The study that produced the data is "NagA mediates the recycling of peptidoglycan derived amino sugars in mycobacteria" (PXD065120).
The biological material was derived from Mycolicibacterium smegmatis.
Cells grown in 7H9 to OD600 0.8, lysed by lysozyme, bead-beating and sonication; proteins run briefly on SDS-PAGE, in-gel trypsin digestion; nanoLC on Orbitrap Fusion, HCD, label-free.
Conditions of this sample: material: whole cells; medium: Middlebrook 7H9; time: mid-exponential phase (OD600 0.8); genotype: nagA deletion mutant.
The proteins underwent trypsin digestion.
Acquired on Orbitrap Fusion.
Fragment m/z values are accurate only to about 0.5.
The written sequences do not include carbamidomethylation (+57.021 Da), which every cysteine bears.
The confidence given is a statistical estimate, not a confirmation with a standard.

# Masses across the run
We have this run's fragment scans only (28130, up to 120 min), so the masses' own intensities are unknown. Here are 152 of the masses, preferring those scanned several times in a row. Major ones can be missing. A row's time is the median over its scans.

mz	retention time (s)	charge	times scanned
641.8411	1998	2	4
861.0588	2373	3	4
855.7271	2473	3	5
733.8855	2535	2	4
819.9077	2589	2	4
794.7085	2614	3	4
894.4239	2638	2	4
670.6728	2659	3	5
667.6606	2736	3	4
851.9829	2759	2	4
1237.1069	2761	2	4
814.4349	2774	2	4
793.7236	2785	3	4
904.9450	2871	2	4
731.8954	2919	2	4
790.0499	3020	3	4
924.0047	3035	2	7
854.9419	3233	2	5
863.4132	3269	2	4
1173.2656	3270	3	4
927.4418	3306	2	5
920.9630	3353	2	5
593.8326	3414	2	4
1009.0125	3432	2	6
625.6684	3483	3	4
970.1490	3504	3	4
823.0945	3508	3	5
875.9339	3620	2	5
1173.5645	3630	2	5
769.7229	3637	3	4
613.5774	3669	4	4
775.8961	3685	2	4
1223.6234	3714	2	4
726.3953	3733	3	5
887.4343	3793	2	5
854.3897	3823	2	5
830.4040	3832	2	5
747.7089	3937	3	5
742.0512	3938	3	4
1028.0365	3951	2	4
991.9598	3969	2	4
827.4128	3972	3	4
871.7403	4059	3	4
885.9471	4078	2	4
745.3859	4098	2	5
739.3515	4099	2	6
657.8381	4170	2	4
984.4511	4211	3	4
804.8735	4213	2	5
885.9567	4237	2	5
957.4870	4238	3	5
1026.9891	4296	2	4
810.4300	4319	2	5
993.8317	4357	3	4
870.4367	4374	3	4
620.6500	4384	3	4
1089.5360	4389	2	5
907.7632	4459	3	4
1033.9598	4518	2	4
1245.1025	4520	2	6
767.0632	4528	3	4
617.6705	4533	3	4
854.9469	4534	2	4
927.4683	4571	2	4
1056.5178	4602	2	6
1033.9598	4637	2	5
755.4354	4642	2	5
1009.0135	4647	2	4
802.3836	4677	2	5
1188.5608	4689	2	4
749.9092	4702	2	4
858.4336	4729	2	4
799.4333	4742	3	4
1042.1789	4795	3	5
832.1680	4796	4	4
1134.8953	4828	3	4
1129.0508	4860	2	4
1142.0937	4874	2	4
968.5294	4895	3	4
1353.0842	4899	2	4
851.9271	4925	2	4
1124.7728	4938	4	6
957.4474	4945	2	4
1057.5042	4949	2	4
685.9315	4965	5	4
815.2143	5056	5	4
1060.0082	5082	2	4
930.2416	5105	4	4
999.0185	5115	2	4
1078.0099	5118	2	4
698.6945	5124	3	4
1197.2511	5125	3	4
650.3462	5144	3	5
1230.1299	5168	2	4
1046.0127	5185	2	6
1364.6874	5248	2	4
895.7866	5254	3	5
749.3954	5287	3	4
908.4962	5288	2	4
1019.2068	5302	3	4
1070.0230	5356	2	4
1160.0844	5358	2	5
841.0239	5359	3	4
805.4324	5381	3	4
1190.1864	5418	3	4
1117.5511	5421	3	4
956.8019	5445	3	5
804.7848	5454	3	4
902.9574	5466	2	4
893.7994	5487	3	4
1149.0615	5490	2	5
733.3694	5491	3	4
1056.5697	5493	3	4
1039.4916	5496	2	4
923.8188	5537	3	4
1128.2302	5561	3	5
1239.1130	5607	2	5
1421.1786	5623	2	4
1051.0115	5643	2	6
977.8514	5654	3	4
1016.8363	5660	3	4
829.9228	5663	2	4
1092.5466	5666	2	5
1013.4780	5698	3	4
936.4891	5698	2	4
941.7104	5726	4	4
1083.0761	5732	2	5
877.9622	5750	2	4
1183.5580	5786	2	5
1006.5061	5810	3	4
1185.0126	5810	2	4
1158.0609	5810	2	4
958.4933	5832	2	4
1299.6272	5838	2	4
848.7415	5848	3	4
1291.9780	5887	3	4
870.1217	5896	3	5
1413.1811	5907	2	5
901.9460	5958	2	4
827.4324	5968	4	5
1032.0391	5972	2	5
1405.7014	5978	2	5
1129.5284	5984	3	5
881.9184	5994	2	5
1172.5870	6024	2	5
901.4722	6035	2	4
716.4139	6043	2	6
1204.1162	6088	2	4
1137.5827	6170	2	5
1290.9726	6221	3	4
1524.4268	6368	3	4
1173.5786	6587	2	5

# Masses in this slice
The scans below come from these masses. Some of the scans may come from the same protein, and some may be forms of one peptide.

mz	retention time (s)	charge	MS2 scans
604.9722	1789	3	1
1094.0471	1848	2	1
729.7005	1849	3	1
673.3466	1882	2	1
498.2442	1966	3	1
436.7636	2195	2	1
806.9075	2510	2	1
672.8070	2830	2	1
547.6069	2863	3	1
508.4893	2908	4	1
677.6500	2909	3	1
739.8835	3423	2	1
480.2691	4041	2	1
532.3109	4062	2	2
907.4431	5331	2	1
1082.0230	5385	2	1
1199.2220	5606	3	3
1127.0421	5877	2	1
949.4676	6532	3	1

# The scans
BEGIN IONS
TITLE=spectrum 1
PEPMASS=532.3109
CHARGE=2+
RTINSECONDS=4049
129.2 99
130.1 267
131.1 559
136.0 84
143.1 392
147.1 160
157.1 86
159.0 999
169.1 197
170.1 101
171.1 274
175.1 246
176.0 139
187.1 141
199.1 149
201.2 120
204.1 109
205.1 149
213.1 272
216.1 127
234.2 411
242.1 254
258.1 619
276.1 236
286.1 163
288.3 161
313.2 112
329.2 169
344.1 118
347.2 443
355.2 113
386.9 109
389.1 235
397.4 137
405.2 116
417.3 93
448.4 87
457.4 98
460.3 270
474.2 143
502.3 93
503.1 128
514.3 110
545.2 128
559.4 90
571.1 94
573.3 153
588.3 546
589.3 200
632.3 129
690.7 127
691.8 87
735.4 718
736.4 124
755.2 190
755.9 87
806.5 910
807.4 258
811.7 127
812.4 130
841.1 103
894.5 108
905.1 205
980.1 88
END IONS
Marked peaks: y1 +K 147.1, y2 +S 234.2, y3 +L 347.2, y4 +L 460.3, y6 +GA 588.3, y7 +F 735.4, y8 +A 806.5, b2 +SA 159.0, b3 +V 258.1, b4 +A 329.2, y1-NH3 130.1, y2-H2O 216.1, b9-H2O 812.4, a2 131.1, y6 M+1 589.3, y7 M+1 736.4, y8 M+1 807.4
Proposed sequence: SAVAFGALLSK (near certain, 99%)

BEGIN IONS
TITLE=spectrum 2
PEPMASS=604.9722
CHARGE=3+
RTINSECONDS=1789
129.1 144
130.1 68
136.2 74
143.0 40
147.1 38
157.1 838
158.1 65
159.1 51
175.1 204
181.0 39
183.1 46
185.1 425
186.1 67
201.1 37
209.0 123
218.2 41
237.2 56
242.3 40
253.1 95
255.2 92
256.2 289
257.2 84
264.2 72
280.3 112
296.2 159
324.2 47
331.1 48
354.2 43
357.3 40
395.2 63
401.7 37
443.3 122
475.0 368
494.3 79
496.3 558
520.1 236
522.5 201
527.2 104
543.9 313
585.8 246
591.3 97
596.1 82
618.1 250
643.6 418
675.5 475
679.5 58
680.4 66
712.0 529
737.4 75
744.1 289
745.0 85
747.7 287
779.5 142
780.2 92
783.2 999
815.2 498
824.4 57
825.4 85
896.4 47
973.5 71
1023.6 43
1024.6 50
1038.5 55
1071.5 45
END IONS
Marked peaks: y1 +R 175.1, y2 +R 331.1, y4 +IM(+15.99) 591.3, y4++ 296.2, y10++ 618.1, y11++ +D 675.5, y12++ +H 744.1, y12+++ 496.3, y13++ +A 779.5, y13+++ 520.1, y14++ +A 815.2, y14+++ 543.9, b2 +AI 185.1, b3 +A 256.2, a2 or y1-H2O 157.1
Proposed sequence: AIAAHDVEQATDIM(+15.99)RR (near certain, 99%)

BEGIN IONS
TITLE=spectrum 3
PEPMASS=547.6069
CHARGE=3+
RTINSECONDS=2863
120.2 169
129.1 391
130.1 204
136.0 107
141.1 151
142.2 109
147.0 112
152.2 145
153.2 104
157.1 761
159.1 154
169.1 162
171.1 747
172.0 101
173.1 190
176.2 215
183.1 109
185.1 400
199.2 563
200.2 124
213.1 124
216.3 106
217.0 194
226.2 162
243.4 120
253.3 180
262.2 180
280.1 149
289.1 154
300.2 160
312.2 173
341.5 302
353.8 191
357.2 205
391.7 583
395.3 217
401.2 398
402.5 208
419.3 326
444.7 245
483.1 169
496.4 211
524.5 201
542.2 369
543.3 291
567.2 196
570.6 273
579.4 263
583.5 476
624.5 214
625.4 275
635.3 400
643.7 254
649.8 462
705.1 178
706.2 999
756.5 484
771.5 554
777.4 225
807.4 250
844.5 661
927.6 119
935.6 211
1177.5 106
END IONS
Marked peaks: y3 +IMR 419.3, y5 +TD 635.3, y6 +A 706.2, y6++ 353.8, y10 1177.5, b2 +AI 185.1, b6 579.4, b8 +VE 807.4, y2-NH3 289.1, y3-H2O 401.2, b8-H2O++ 395.3, a2 or y1-H2O 157.1
Proposed sequence: AIAAHDVEQATDIMR (near certain, 99%)

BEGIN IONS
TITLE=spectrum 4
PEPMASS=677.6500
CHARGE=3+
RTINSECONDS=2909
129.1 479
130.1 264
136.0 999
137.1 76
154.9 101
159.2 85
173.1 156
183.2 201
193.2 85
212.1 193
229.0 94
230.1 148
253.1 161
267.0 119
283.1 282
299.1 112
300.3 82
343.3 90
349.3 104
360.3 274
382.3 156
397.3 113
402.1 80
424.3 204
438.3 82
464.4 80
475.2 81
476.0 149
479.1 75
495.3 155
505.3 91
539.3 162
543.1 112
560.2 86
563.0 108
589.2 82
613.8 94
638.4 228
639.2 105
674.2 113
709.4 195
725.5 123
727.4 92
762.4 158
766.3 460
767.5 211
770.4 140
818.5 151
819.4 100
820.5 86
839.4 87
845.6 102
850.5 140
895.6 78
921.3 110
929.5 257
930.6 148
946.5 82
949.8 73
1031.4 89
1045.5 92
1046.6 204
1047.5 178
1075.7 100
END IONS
Marked peaks: y3 +GKR 360.3, y4 +D 475.2, y5 +Y 638.4, y6 +A 709.4, y7 +G 766.3, y8 +Y 929.5, b5 539.3, b6 +W 725.5, y3-NH3 343.3, b2-H2O 183.2, a2 173.1, a4 397.3, immonium Y 136.0, immonium W 159.2, y8 M+1 930.6
Proposed sequence: AESHNWLTYYGAYDGKR (near certain, 99%)

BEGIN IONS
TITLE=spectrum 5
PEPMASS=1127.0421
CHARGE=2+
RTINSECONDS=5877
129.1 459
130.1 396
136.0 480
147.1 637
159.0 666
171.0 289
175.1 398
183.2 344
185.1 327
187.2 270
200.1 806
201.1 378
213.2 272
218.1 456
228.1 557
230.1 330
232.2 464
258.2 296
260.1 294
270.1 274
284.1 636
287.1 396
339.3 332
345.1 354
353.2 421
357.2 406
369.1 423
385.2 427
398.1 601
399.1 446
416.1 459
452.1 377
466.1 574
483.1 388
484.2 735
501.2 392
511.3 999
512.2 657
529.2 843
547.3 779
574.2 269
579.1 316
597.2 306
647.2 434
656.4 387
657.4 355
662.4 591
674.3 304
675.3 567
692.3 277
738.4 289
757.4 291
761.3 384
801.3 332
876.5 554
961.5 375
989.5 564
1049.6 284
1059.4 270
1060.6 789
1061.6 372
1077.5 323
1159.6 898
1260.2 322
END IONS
Marked peaks: y1 +K 147.1, y2 +I 260.1, y5 +TGE 547.3, y6 +D 662.4, y7 +V 761.3, y8 +D 876.5, y9 +L 989.5, y10 +A 1060.6, y11 +V 1159.6, b2 +EG 187.2, b4 +DN 416.1, b5 +L 529.2, b6 +Y 692.3, y1-H2O 129.1, b3-H2O 284.1, b4-H2O 398.1, a2 159.0, immonium Y 136.0, y10 M+1 1061.6
Proposed sequence: EGDNLYTDSVVALDVDTGEIK (near certain, 99%)

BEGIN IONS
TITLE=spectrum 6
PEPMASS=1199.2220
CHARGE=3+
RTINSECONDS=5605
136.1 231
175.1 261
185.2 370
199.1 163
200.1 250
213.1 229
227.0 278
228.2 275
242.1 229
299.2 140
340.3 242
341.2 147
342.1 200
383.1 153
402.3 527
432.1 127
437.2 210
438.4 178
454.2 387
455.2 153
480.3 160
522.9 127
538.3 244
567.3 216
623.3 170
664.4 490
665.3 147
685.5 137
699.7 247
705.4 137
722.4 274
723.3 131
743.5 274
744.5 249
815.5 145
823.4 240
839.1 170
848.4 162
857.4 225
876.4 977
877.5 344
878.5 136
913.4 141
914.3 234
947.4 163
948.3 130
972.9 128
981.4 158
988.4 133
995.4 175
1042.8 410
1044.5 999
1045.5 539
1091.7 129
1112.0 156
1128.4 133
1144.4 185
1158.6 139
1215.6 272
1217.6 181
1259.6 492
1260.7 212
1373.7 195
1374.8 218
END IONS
Marked peaks: y1 +R 175.1, y4 +GAV 402.3, y6 +FD 664.4, y8 +PD 876.4, y9 +A 947.4, y10 +P 1044.5, y10++ 522.9, y11 +N 1158.6, y12 +G 1215.6, y14 +GT 1373.7, b5 437.2, b6 +W 623.3, b7 +V 722.4, b8 +T 823.4, b10 +GT 981.4, b12 +YD 1259.6, b14++ +PE 743.5, b17++ +LNL 913.4, b20++ +YYA 1112.0, y23-H2O++ 1217.6, b7-NH3 705.4, immonium Y 136.1, y6 M+1 665.3, b7 M+1 723.3, y8 M+1 877.5, y10 M+1 1045.5, b12 M+1 1260.7
Proposed sequence: GGANHWVTGTYDPELNLYYAGTGNPAPDFDGAVR (near certain, 99%)

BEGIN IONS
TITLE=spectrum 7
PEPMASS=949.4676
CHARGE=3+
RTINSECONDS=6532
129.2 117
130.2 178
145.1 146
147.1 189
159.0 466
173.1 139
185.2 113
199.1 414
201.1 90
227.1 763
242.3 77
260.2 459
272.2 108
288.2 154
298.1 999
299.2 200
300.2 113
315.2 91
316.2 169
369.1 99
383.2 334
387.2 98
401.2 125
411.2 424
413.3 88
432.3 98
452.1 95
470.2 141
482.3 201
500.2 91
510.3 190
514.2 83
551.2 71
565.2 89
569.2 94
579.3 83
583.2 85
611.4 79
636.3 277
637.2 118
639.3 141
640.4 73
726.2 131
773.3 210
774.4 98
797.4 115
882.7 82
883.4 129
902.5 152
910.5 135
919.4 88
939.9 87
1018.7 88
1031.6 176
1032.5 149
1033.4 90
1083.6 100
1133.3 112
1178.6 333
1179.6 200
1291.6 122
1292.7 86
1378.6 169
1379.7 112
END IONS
Marked peaks: y1 +K 147.1, y2 +I 260.2, y4 +GD 432.3, y5 +F 579.3, y6 +G 636.3, y7 +H 773.3, y7++ 387.2, y8 +E 902.5, y9 +E 1031.6, y10 +F 1178.6, y11 +L 1291.6, y12 +S 1378.6, y15++ +WEA 883.4, y16++ +L 939.9, y18++ +SA 1018.7, b2 +AT 173.1, b5 +PEA 470.2, b6 +L 583.2, y1-H2O 129.2, b6-H2O 565.2, a2 145.1, b5-H2O or y8++ 452.1, immonium W 159.0, y6 M+1 637.2, y7 M+1 774.4, y10 M+1 1179.6, y11 M+1 1292.7, y12 M+1 1379.7
Proposed sequence: ATPEALVESALWEASLFEEHGFGDIK (near certain, 99%)

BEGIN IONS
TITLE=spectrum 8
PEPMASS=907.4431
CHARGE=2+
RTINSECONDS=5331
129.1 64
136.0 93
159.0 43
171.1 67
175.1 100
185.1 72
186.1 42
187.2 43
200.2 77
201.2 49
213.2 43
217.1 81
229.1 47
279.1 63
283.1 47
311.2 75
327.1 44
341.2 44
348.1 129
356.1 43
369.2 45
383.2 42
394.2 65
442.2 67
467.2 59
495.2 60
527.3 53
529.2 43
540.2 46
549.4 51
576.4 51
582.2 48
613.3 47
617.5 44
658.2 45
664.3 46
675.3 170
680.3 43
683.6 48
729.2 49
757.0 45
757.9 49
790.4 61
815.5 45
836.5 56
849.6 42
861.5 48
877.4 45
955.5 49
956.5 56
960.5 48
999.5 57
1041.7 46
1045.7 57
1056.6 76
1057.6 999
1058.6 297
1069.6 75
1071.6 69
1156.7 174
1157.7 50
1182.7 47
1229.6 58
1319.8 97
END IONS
Marked peaks: y1 +R 175.1, y6 576.4, y7 +V 675.3, y8 +D 790.4, y9 +A 861.5, y10 +V 960.5, y11 +P 1057.6, y12 +V 1156.7, y13 +Y 1319.8, b2 +TD 217.1, b3 +M 348.1, b4 +F 495.2, b5 +Y 658.2, b7-H2O 836.5, a4 467.2, immonium Y 136.0, y11 M+1 1058.6, y12 M+1 1157.7
Proposed sequence: TDMFYVPVADVGATATR (near certain, 99%)

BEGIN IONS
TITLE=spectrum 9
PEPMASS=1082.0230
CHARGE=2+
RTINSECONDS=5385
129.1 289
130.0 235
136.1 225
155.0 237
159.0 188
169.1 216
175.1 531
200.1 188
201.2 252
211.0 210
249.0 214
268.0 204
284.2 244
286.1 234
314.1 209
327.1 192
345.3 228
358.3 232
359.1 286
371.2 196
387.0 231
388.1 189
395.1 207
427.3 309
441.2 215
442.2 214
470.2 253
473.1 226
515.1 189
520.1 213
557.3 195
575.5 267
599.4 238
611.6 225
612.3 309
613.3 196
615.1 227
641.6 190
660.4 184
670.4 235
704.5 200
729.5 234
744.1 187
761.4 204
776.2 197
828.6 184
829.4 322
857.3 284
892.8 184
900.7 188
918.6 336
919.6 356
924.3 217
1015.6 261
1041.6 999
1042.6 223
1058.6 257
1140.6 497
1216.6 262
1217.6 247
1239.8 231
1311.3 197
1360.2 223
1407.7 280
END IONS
Marked peaks: y1 +R 175.1, y3 +AL 359.1, y9 829.4, y11 +PD 1041.6, y12 +V 1140.6, y13 +V 1239.8, b8 924.3, b7-NH3 776.2, immonium Y 136.1, y11 M+1 1042.6
Proposed sequence: GYDVTEQMVVPDGDAVAGALR (very likely, 90%)

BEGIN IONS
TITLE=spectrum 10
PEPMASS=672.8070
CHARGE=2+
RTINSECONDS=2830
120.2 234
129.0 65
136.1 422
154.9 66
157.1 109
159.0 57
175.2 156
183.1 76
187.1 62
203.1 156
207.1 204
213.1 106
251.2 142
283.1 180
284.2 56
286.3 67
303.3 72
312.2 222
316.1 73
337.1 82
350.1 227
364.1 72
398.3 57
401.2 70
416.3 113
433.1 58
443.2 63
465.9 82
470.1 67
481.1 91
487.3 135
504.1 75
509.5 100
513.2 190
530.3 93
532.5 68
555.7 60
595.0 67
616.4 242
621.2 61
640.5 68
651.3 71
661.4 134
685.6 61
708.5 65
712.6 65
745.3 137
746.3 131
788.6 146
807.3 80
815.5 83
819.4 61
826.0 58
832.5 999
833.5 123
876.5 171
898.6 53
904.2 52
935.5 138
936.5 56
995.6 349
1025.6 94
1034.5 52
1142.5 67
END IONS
Marked peaks: y1 +R 175.2, y2 +Q 303.3, y3 +L 416.3, y4 +A 487.3, y5 +E 616.4, y6 +E 745.3, y7 +S 832.5, y8 +Y 995.6, b2 +SD 203.1, b3 +F 350.1, b4 +Y 513.2, y1-H2O 157.1, y2-NH3 286.3, y3-H2O 398.3, immonium F 120.2, immonium Y 136.1, y7 M+1 833.5
Proposed sequence: SDFYSEEALQR (near certain, 99%)

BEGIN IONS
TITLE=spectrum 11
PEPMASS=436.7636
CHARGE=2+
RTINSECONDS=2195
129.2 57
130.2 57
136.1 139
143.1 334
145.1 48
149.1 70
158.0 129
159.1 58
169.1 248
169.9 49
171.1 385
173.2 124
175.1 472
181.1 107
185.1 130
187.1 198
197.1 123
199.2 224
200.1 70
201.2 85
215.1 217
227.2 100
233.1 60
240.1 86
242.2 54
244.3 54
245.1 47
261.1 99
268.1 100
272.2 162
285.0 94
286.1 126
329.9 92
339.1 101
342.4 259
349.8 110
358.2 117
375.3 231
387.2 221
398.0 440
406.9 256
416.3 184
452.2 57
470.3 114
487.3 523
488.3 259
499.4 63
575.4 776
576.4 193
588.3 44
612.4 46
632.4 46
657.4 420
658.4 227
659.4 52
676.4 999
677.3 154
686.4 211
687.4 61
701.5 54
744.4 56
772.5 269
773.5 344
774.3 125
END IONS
Marked peaks: y1 +R 175.1, y3 +LS 375.3, y4 +I 488.3, y5 +S 575.4, y6 +T 676.4, y7 +P 773.5, y7++ 387.2, b2 +VP 197.1, y3-NH3 358.2, a2 169.1, y5 M+1 576.4, y6 M+1 677.3, y7 M+1 774.3
Proposed sequence: VPTSILSR (near certain, 99%)

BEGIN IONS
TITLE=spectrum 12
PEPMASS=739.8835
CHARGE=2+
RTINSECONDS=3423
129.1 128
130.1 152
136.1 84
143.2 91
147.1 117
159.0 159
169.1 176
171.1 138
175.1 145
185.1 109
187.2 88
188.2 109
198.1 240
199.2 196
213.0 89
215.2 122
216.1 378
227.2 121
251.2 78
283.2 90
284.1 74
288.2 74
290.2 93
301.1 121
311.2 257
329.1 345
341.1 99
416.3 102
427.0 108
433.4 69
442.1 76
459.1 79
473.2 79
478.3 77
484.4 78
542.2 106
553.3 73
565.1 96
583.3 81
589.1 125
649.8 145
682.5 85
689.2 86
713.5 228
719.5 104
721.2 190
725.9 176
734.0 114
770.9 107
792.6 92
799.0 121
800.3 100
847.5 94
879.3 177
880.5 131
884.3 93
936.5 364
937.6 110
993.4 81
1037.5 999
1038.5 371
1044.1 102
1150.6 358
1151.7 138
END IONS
Marked peaks: y1 +R 175.1, y4 +FGV 478.3, y7 +GGE 721.2, y9 +SA 879.3, y10 +G 936.5, y11 +T 1037.5, y12 +I 1150.6, b2 +NT 216.1, b3 +L 329.1, b4 +I 442.1, b2-H2O 198.1, b3-H2O 311.2, b6-NH3 583.3, a2 188.2, a3 301.1, y10 M+1 937.6, y11 M+1 1038.5, y12 M+1 1151.7
Proposed sequence: NTLITGSAGGEFGVR (near certain, 99%)

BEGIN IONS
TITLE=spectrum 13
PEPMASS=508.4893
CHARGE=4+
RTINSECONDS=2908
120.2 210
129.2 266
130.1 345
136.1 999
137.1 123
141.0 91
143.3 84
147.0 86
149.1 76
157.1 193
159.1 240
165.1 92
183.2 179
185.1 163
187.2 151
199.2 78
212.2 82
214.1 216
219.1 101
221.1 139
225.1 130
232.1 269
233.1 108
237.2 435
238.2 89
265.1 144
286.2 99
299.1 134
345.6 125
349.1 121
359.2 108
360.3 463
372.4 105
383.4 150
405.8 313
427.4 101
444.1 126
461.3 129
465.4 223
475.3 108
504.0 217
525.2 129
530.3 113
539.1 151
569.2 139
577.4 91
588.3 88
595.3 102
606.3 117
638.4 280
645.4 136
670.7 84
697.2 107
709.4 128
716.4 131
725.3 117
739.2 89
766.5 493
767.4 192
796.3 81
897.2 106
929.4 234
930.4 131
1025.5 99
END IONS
Same neutral mass as scan 4, at another charge and at about the same time. Shared peaks include scan 4's b6, y3, y4, y5, y6, y7 and y8.
Marked peaks: y3 +GKR 360.3, y4 +D 475.3, y5 +Y 638.4, y6 +A 709.4, y7 +G 766.5, y8 +Y 929.4, y8++ 465.4, b6 725.3, y1-H2O 157.1, y2-NH3 286.2, b8-H2O++ 461.3, b12++ or a6 697.2, immonium Y 136.1, immonium W 159.1, y7 M+1 767.4, y8 M+1 930.4
Proposed sequence: AESHNWLTYYGAYDGKR (near certain, 98%)

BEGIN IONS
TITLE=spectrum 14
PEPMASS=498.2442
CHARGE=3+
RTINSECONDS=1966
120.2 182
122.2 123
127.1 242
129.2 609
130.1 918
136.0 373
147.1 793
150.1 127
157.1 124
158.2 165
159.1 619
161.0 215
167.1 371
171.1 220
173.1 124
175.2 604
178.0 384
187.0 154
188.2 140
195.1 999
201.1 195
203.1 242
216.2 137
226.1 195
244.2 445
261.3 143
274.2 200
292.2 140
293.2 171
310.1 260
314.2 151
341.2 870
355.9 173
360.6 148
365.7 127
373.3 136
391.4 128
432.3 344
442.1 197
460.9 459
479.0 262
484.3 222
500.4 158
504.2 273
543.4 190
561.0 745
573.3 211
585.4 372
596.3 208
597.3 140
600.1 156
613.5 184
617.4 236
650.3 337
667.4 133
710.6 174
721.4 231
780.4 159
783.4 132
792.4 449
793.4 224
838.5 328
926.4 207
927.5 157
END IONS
Marked peaks: y1 +K 147.1, y3 +LI 373.3, y5 +AE 573.3, y6 +H 710.6, y6++ 355.9, y8 +SE 926.4, b2 +GH 195.1, b3 +D 310.1, b7 783.4, b8++ +H 460.9, b10++ +AE 561.0, b11++ +L 617.4, y1-H2O 129.2, y4-H2O 484.3, b3-H2O 292.2, a2 167.1, immonium W 159.1, y8 M+1 927.5
Proposed sequence: GHDAWSEHAELIK (near certain, 99%)

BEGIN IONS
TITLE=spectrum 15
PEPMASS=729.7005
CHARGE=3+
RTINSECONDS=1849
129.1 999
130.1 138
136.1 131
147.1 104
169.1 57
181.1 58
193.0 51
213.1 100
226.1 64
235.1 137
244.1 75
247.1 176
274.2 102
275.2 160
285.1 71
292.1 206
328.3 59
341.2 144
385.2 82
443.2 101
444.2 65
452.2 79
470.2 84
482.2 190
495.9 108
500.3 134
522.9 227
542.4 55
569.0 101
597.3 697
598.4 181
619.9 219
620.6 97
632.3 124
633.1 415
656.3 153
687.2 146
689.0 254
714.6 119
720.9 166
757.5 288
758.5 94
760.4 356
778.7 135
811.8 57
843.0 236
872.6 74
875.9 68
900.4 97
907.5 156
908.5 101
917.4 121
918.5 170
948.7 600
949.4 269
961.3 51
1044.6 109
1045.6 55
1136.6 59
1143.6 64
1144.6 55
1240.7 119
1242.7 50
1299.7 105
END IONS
Marked peaks: y1 +K 147.1, y3 +GA 275.2, y5 +PA 443.2, y6 +G 500.3, y7 +P 597.3, y8 +Y 760.4, y9 +F 907.5, y12 +PVH 1240.7, y15++ +EGE 778.7, y17++ +DK 900.4, y18++ +P 948.7, y18+++ 633.1, y19+++ +Y 687.2, b2 +KY 292.1, b12++ 714.6, y1-H2O 129.1, y4-H2O 328.3, y6-H2O 482.2, b2-H2O 274.2, y10++ or b9++ 522.9, y10 or b9 1044.6, immonium Y 136.1, y7 M+1 598.4, y9 M+1 908.5
Proposed sequence: KYPDKEGEPVHFYPGPAGAK (near certain, 99%)

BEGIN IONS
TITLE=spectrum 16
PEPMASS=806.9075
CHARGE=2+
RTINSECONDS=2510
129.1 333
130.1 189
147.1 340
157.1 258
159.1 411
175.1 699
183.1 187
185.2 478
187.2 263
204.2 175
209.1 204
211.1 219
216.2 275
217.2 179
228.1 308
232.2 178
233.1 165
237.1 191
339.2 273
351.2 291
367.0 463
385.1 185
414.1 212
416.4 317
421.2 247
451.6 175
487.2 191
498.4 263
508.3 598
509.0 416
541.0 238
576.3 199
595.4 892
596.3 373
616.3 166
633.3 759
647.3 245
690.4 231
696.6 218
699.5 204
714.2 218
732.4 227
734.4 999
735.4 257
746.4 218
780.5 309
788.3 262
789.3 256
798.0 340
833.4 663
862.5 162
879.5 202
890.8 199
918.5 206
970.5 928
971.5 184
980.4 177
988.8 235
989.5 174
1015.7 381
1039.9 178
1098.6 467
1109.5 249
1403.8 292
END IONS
Marked peaks: y1 +R 175.1, y5 633.3, y6 +T 734.4, y7 +V 833.4, y8 +H 970.5, y9 +Q 1098.6, y12++ +GEL 699.5, b2 +TN 216.2, b7 780.5, b8 +V 879.5, b9 +T 980.4, y1-H2O 157.1, y5-NH3 616.3, y12-H2O++ 690.4, b4-NH3 385.1, b5-NH3 498.4, prec-H2O++ 798.0, y6 M+1 735.4, y8 M+1 971.5
Proposed sequence: TNGELQHVTPFVDR (near certain, 99%)

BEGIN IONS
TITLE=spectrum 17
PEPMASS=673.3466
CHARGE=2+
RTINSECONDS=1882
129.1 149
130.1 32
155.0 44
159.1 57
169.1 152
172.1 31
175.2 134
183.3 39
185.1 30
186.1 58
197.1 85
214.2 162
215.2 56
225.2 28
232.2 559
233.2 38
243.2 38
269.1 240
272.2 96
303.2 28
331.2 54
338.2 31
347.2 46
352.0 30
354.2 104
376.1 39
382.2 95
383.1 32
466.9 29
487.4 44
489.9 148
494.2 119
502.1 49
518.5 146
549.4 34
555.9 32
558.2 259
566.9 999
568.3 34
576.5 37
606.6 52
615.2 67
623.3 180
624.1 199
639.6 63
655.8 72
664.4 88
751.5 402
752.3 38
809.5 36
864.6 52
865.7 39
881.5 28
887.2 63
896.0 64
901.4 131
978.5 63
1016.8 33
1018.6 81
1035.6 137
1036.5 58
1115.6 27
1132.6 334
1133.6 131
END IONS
Marked peaks: y1 +R 175.2, y2 +G 232.2, y3 +D 347.2, y4 +F 494.2, y5 +E 623.3, y6 +K 751.5, y7 +I 864.6, y8 +N 978.5, y8++ 489.9, y9 +G 1035.6, y9++ 518.5, y10 +P 1132.6, y10++ 566.9, y11++ +N 624.1, b2 +VN 214.2, y9-NH3 1018.6, y10-NH3 1115.6, b2-NH3 197.1, a2 186.1, prec-H2O++ 664.4, y6 M+1 752.3, y9 M+1 1036.5, y10 M+1 1133.6
Proposed sequence: VNPGNIKEFDGR (near certain, 99%)

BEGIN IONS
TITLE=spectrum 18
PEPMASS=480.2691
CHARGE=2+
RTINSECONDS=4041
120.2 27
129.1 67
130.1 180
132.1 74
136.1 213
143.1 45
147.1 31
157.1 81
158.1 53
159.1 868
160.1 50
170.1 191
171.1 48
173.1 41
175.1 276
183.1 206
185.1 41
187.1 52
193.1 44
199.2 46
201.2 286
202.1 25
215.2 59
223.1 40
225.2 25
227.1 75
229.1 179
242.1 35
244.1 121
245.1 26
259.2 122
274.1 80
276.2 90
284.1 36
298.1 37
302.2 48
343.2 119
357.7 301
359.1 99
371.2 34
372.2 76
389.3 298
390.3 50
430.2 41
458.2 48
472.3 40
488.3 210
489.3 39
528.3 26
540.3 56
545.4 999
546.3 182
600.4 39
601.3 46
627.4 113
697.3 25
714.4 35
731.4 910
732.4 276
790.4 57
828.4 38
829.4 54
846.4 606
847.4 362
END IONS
Marked peaks: y1 +R 175.1, y2 +T 276.2, y3 +I 389.3, y4 +V 488.3, y5 +G 545.4, y6 +W 731.4, y7 +D 846.4, b2 +ID 229.1, b4 +WG 472.3, y1-H2O 157.1, y2-NH3 259.2, y3-H2O 371.2, y3-NH3 372.2, y5-NH3 528.3, y6-NH3 714.4, y7-H2O 828.4, y7-NH3 829.4, a2 201.2, immonium W 159.1, y3 M+1 390.3, y4 M+1 489.3, y5 M+1 546.3, y6 M+1 732.4, y7 M+1 847.4
Proposed sequence: IDWGVITR (near certain, 99%)

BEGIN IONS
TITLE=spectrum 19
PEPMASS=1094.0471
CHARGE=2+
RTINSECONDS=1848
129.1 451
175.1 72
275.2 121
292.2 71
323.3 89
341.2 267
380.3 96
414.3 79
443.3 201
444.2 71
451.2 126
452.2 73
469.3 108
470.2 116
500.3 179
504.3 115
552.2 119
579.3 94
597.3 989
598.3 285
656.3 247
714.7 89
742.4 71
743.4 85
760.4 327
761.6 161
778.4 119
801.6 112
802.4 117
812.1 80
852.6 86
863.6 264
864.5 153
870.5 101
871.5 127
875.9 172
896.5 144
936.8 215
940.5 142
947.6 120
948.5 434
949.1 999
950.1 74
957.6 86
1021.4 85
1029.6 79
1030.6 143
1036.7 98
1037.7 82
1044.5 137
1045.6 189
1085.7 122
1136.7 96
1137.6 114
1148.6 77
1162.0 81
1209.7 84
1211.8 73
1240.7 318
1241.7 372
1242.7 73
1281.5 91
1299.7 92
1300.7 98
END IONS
The same neutral mass as scan 15, in a different charge state and at about the same time. Recurring here: that scan's b2, y5, y6, y7, y8, y12, y15++ and y18++.
Marked peaks: y5 443.3, y6 +G 500.3, y7 +P 597.3, y8 +Y 760.4, y12 1240.7, y15++ +EGE 778.4, y18++ +PDK 948.5, b2 +KY 292.2, b4 +PD 504.3, b8 947.6, y1-H2O 129.1, y7-H2O 579.3, y8-H2O 742.4, y3 or b2-NH3 275.2, b6-H2O or y8-NH3 743.4, b9 or y10 1044.5, y5 M+1 444.2, y7 M+1 598.3, y8 M+1 761.6
Proposed sequence: KYPDKEGEPVHFYPGPAGAK (near certain, 99%)

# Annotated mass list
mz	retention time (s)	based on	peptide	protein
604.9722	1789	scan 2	AIAAHDVEQATDIM(+15.99)RR	GntR-family transcriptional regulator (I7G2L2)
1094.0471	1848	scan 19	KYPDKEGEPVHFYPGPAGAK	PQQ-dependent dehydrogenase, methanol/ethanol family (I7GAC1)
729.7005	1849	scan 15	KYPDKEGEPVHFYPGPAGAK	PQQ-dependent dehydrogenase, methanol/ethanol family (I7GAC1)
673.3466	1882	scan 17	VNPGNIKEFDGR	ispG
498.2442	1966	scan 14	GHDAWSEHAELIK	GntR-family transcriptional regulator (I7G2L2)
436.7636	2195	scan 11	VPTSILSR	Molybdenum cofactor synthesis domain protein (A0R447)
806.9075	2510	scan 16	TNGELQHVTPFVDR	PQQ-dependent dehydrogenase, methanol/ethanol family (I7GAC1)
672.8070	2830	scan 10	SDFYSEEALQR	Glutathione peroxidase (I7G3H5)
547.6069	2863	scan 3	AIAAHDVEQATDIMR	GntR-family transcriptional regulator (I7G2L2)
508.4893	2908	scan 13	AESHNWLTYYGAYDGKR	PQQ-dependent dehydrogenase, methanol/ethanol family (I7GAC1)
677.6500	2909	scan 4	AESHNWLTYYGAYDGKR	PQQ-dependent dehydrogenase, methanol/ethanol family (I7GAC1)
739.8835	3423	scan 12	NTLITGSAGGEFGVR	PQQ-dependent dehydrogenase, methanol/ethanol family (I7GAC1)
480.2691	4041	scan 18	IDWGVITR	PQQ-dependent dehydrogenase, methanol/ethanol family (I7GAC1)
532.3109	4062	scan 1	SAVAFGALLSK	ispG
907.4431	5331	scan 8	TDMFYVPVADVGATATR	PQQ-dependent dehydrogenase, methanol/ethanol family (I7GAC1)
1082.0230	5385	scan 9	GYDVTEQMVVPDGDAVAGALR	Molybdenum cofactor synthesis domain protein (A0R447)
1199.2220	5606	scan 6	GGANHWVTGTYDPELNLYYAGTGNPAPDFDGAVR	PQQ-dependent dehydrogenase, methanol/ethanol family (I7GAC1)
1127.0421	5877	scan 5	EGDNLYTDSVVALDVDTGEIK	PQQ-dependent dehydrogenase, methanol/ethanol family (I7GAC1)
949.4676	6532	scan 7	ATPEALVESALWEASLFEEHGFGDIK	ispG

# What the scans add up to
- Scans 1, 7 and 17: 3 peptides of 4-hydroxy-3-methylbut-2-en-1-yl diphosphate synthase (flavodoxin) (ispG, I7G6W8). These scans cover residues 117-128, 163-188 and 231-241 of its 388 residues.
- Scans 2, 3 and 14: 3 peptides of GntR-family transcriptional regulator (MSMEI_0163, I7G2L2). These scans cover residues 247-275 of its 295 residues.
- Scans 4, 5, 6, 8, 12, 13, 15, 16, 18 and 19: 8 peptides of PQQ-dependent dehydrogenase, methanol/ethanol family (MSMEI_3638, I7GAC1). These scans cover residues 41-57, 197-211, 252-306, 351-372, 380-399 and 410-426 of its 561 residues.
- Scans 9 and 11: 2 peptides of Molybdenum cofactor synthesis domain protein (MSMEG_5702, A0R447). These scans cover residues 41-61 and 112-119 of its 165 residues.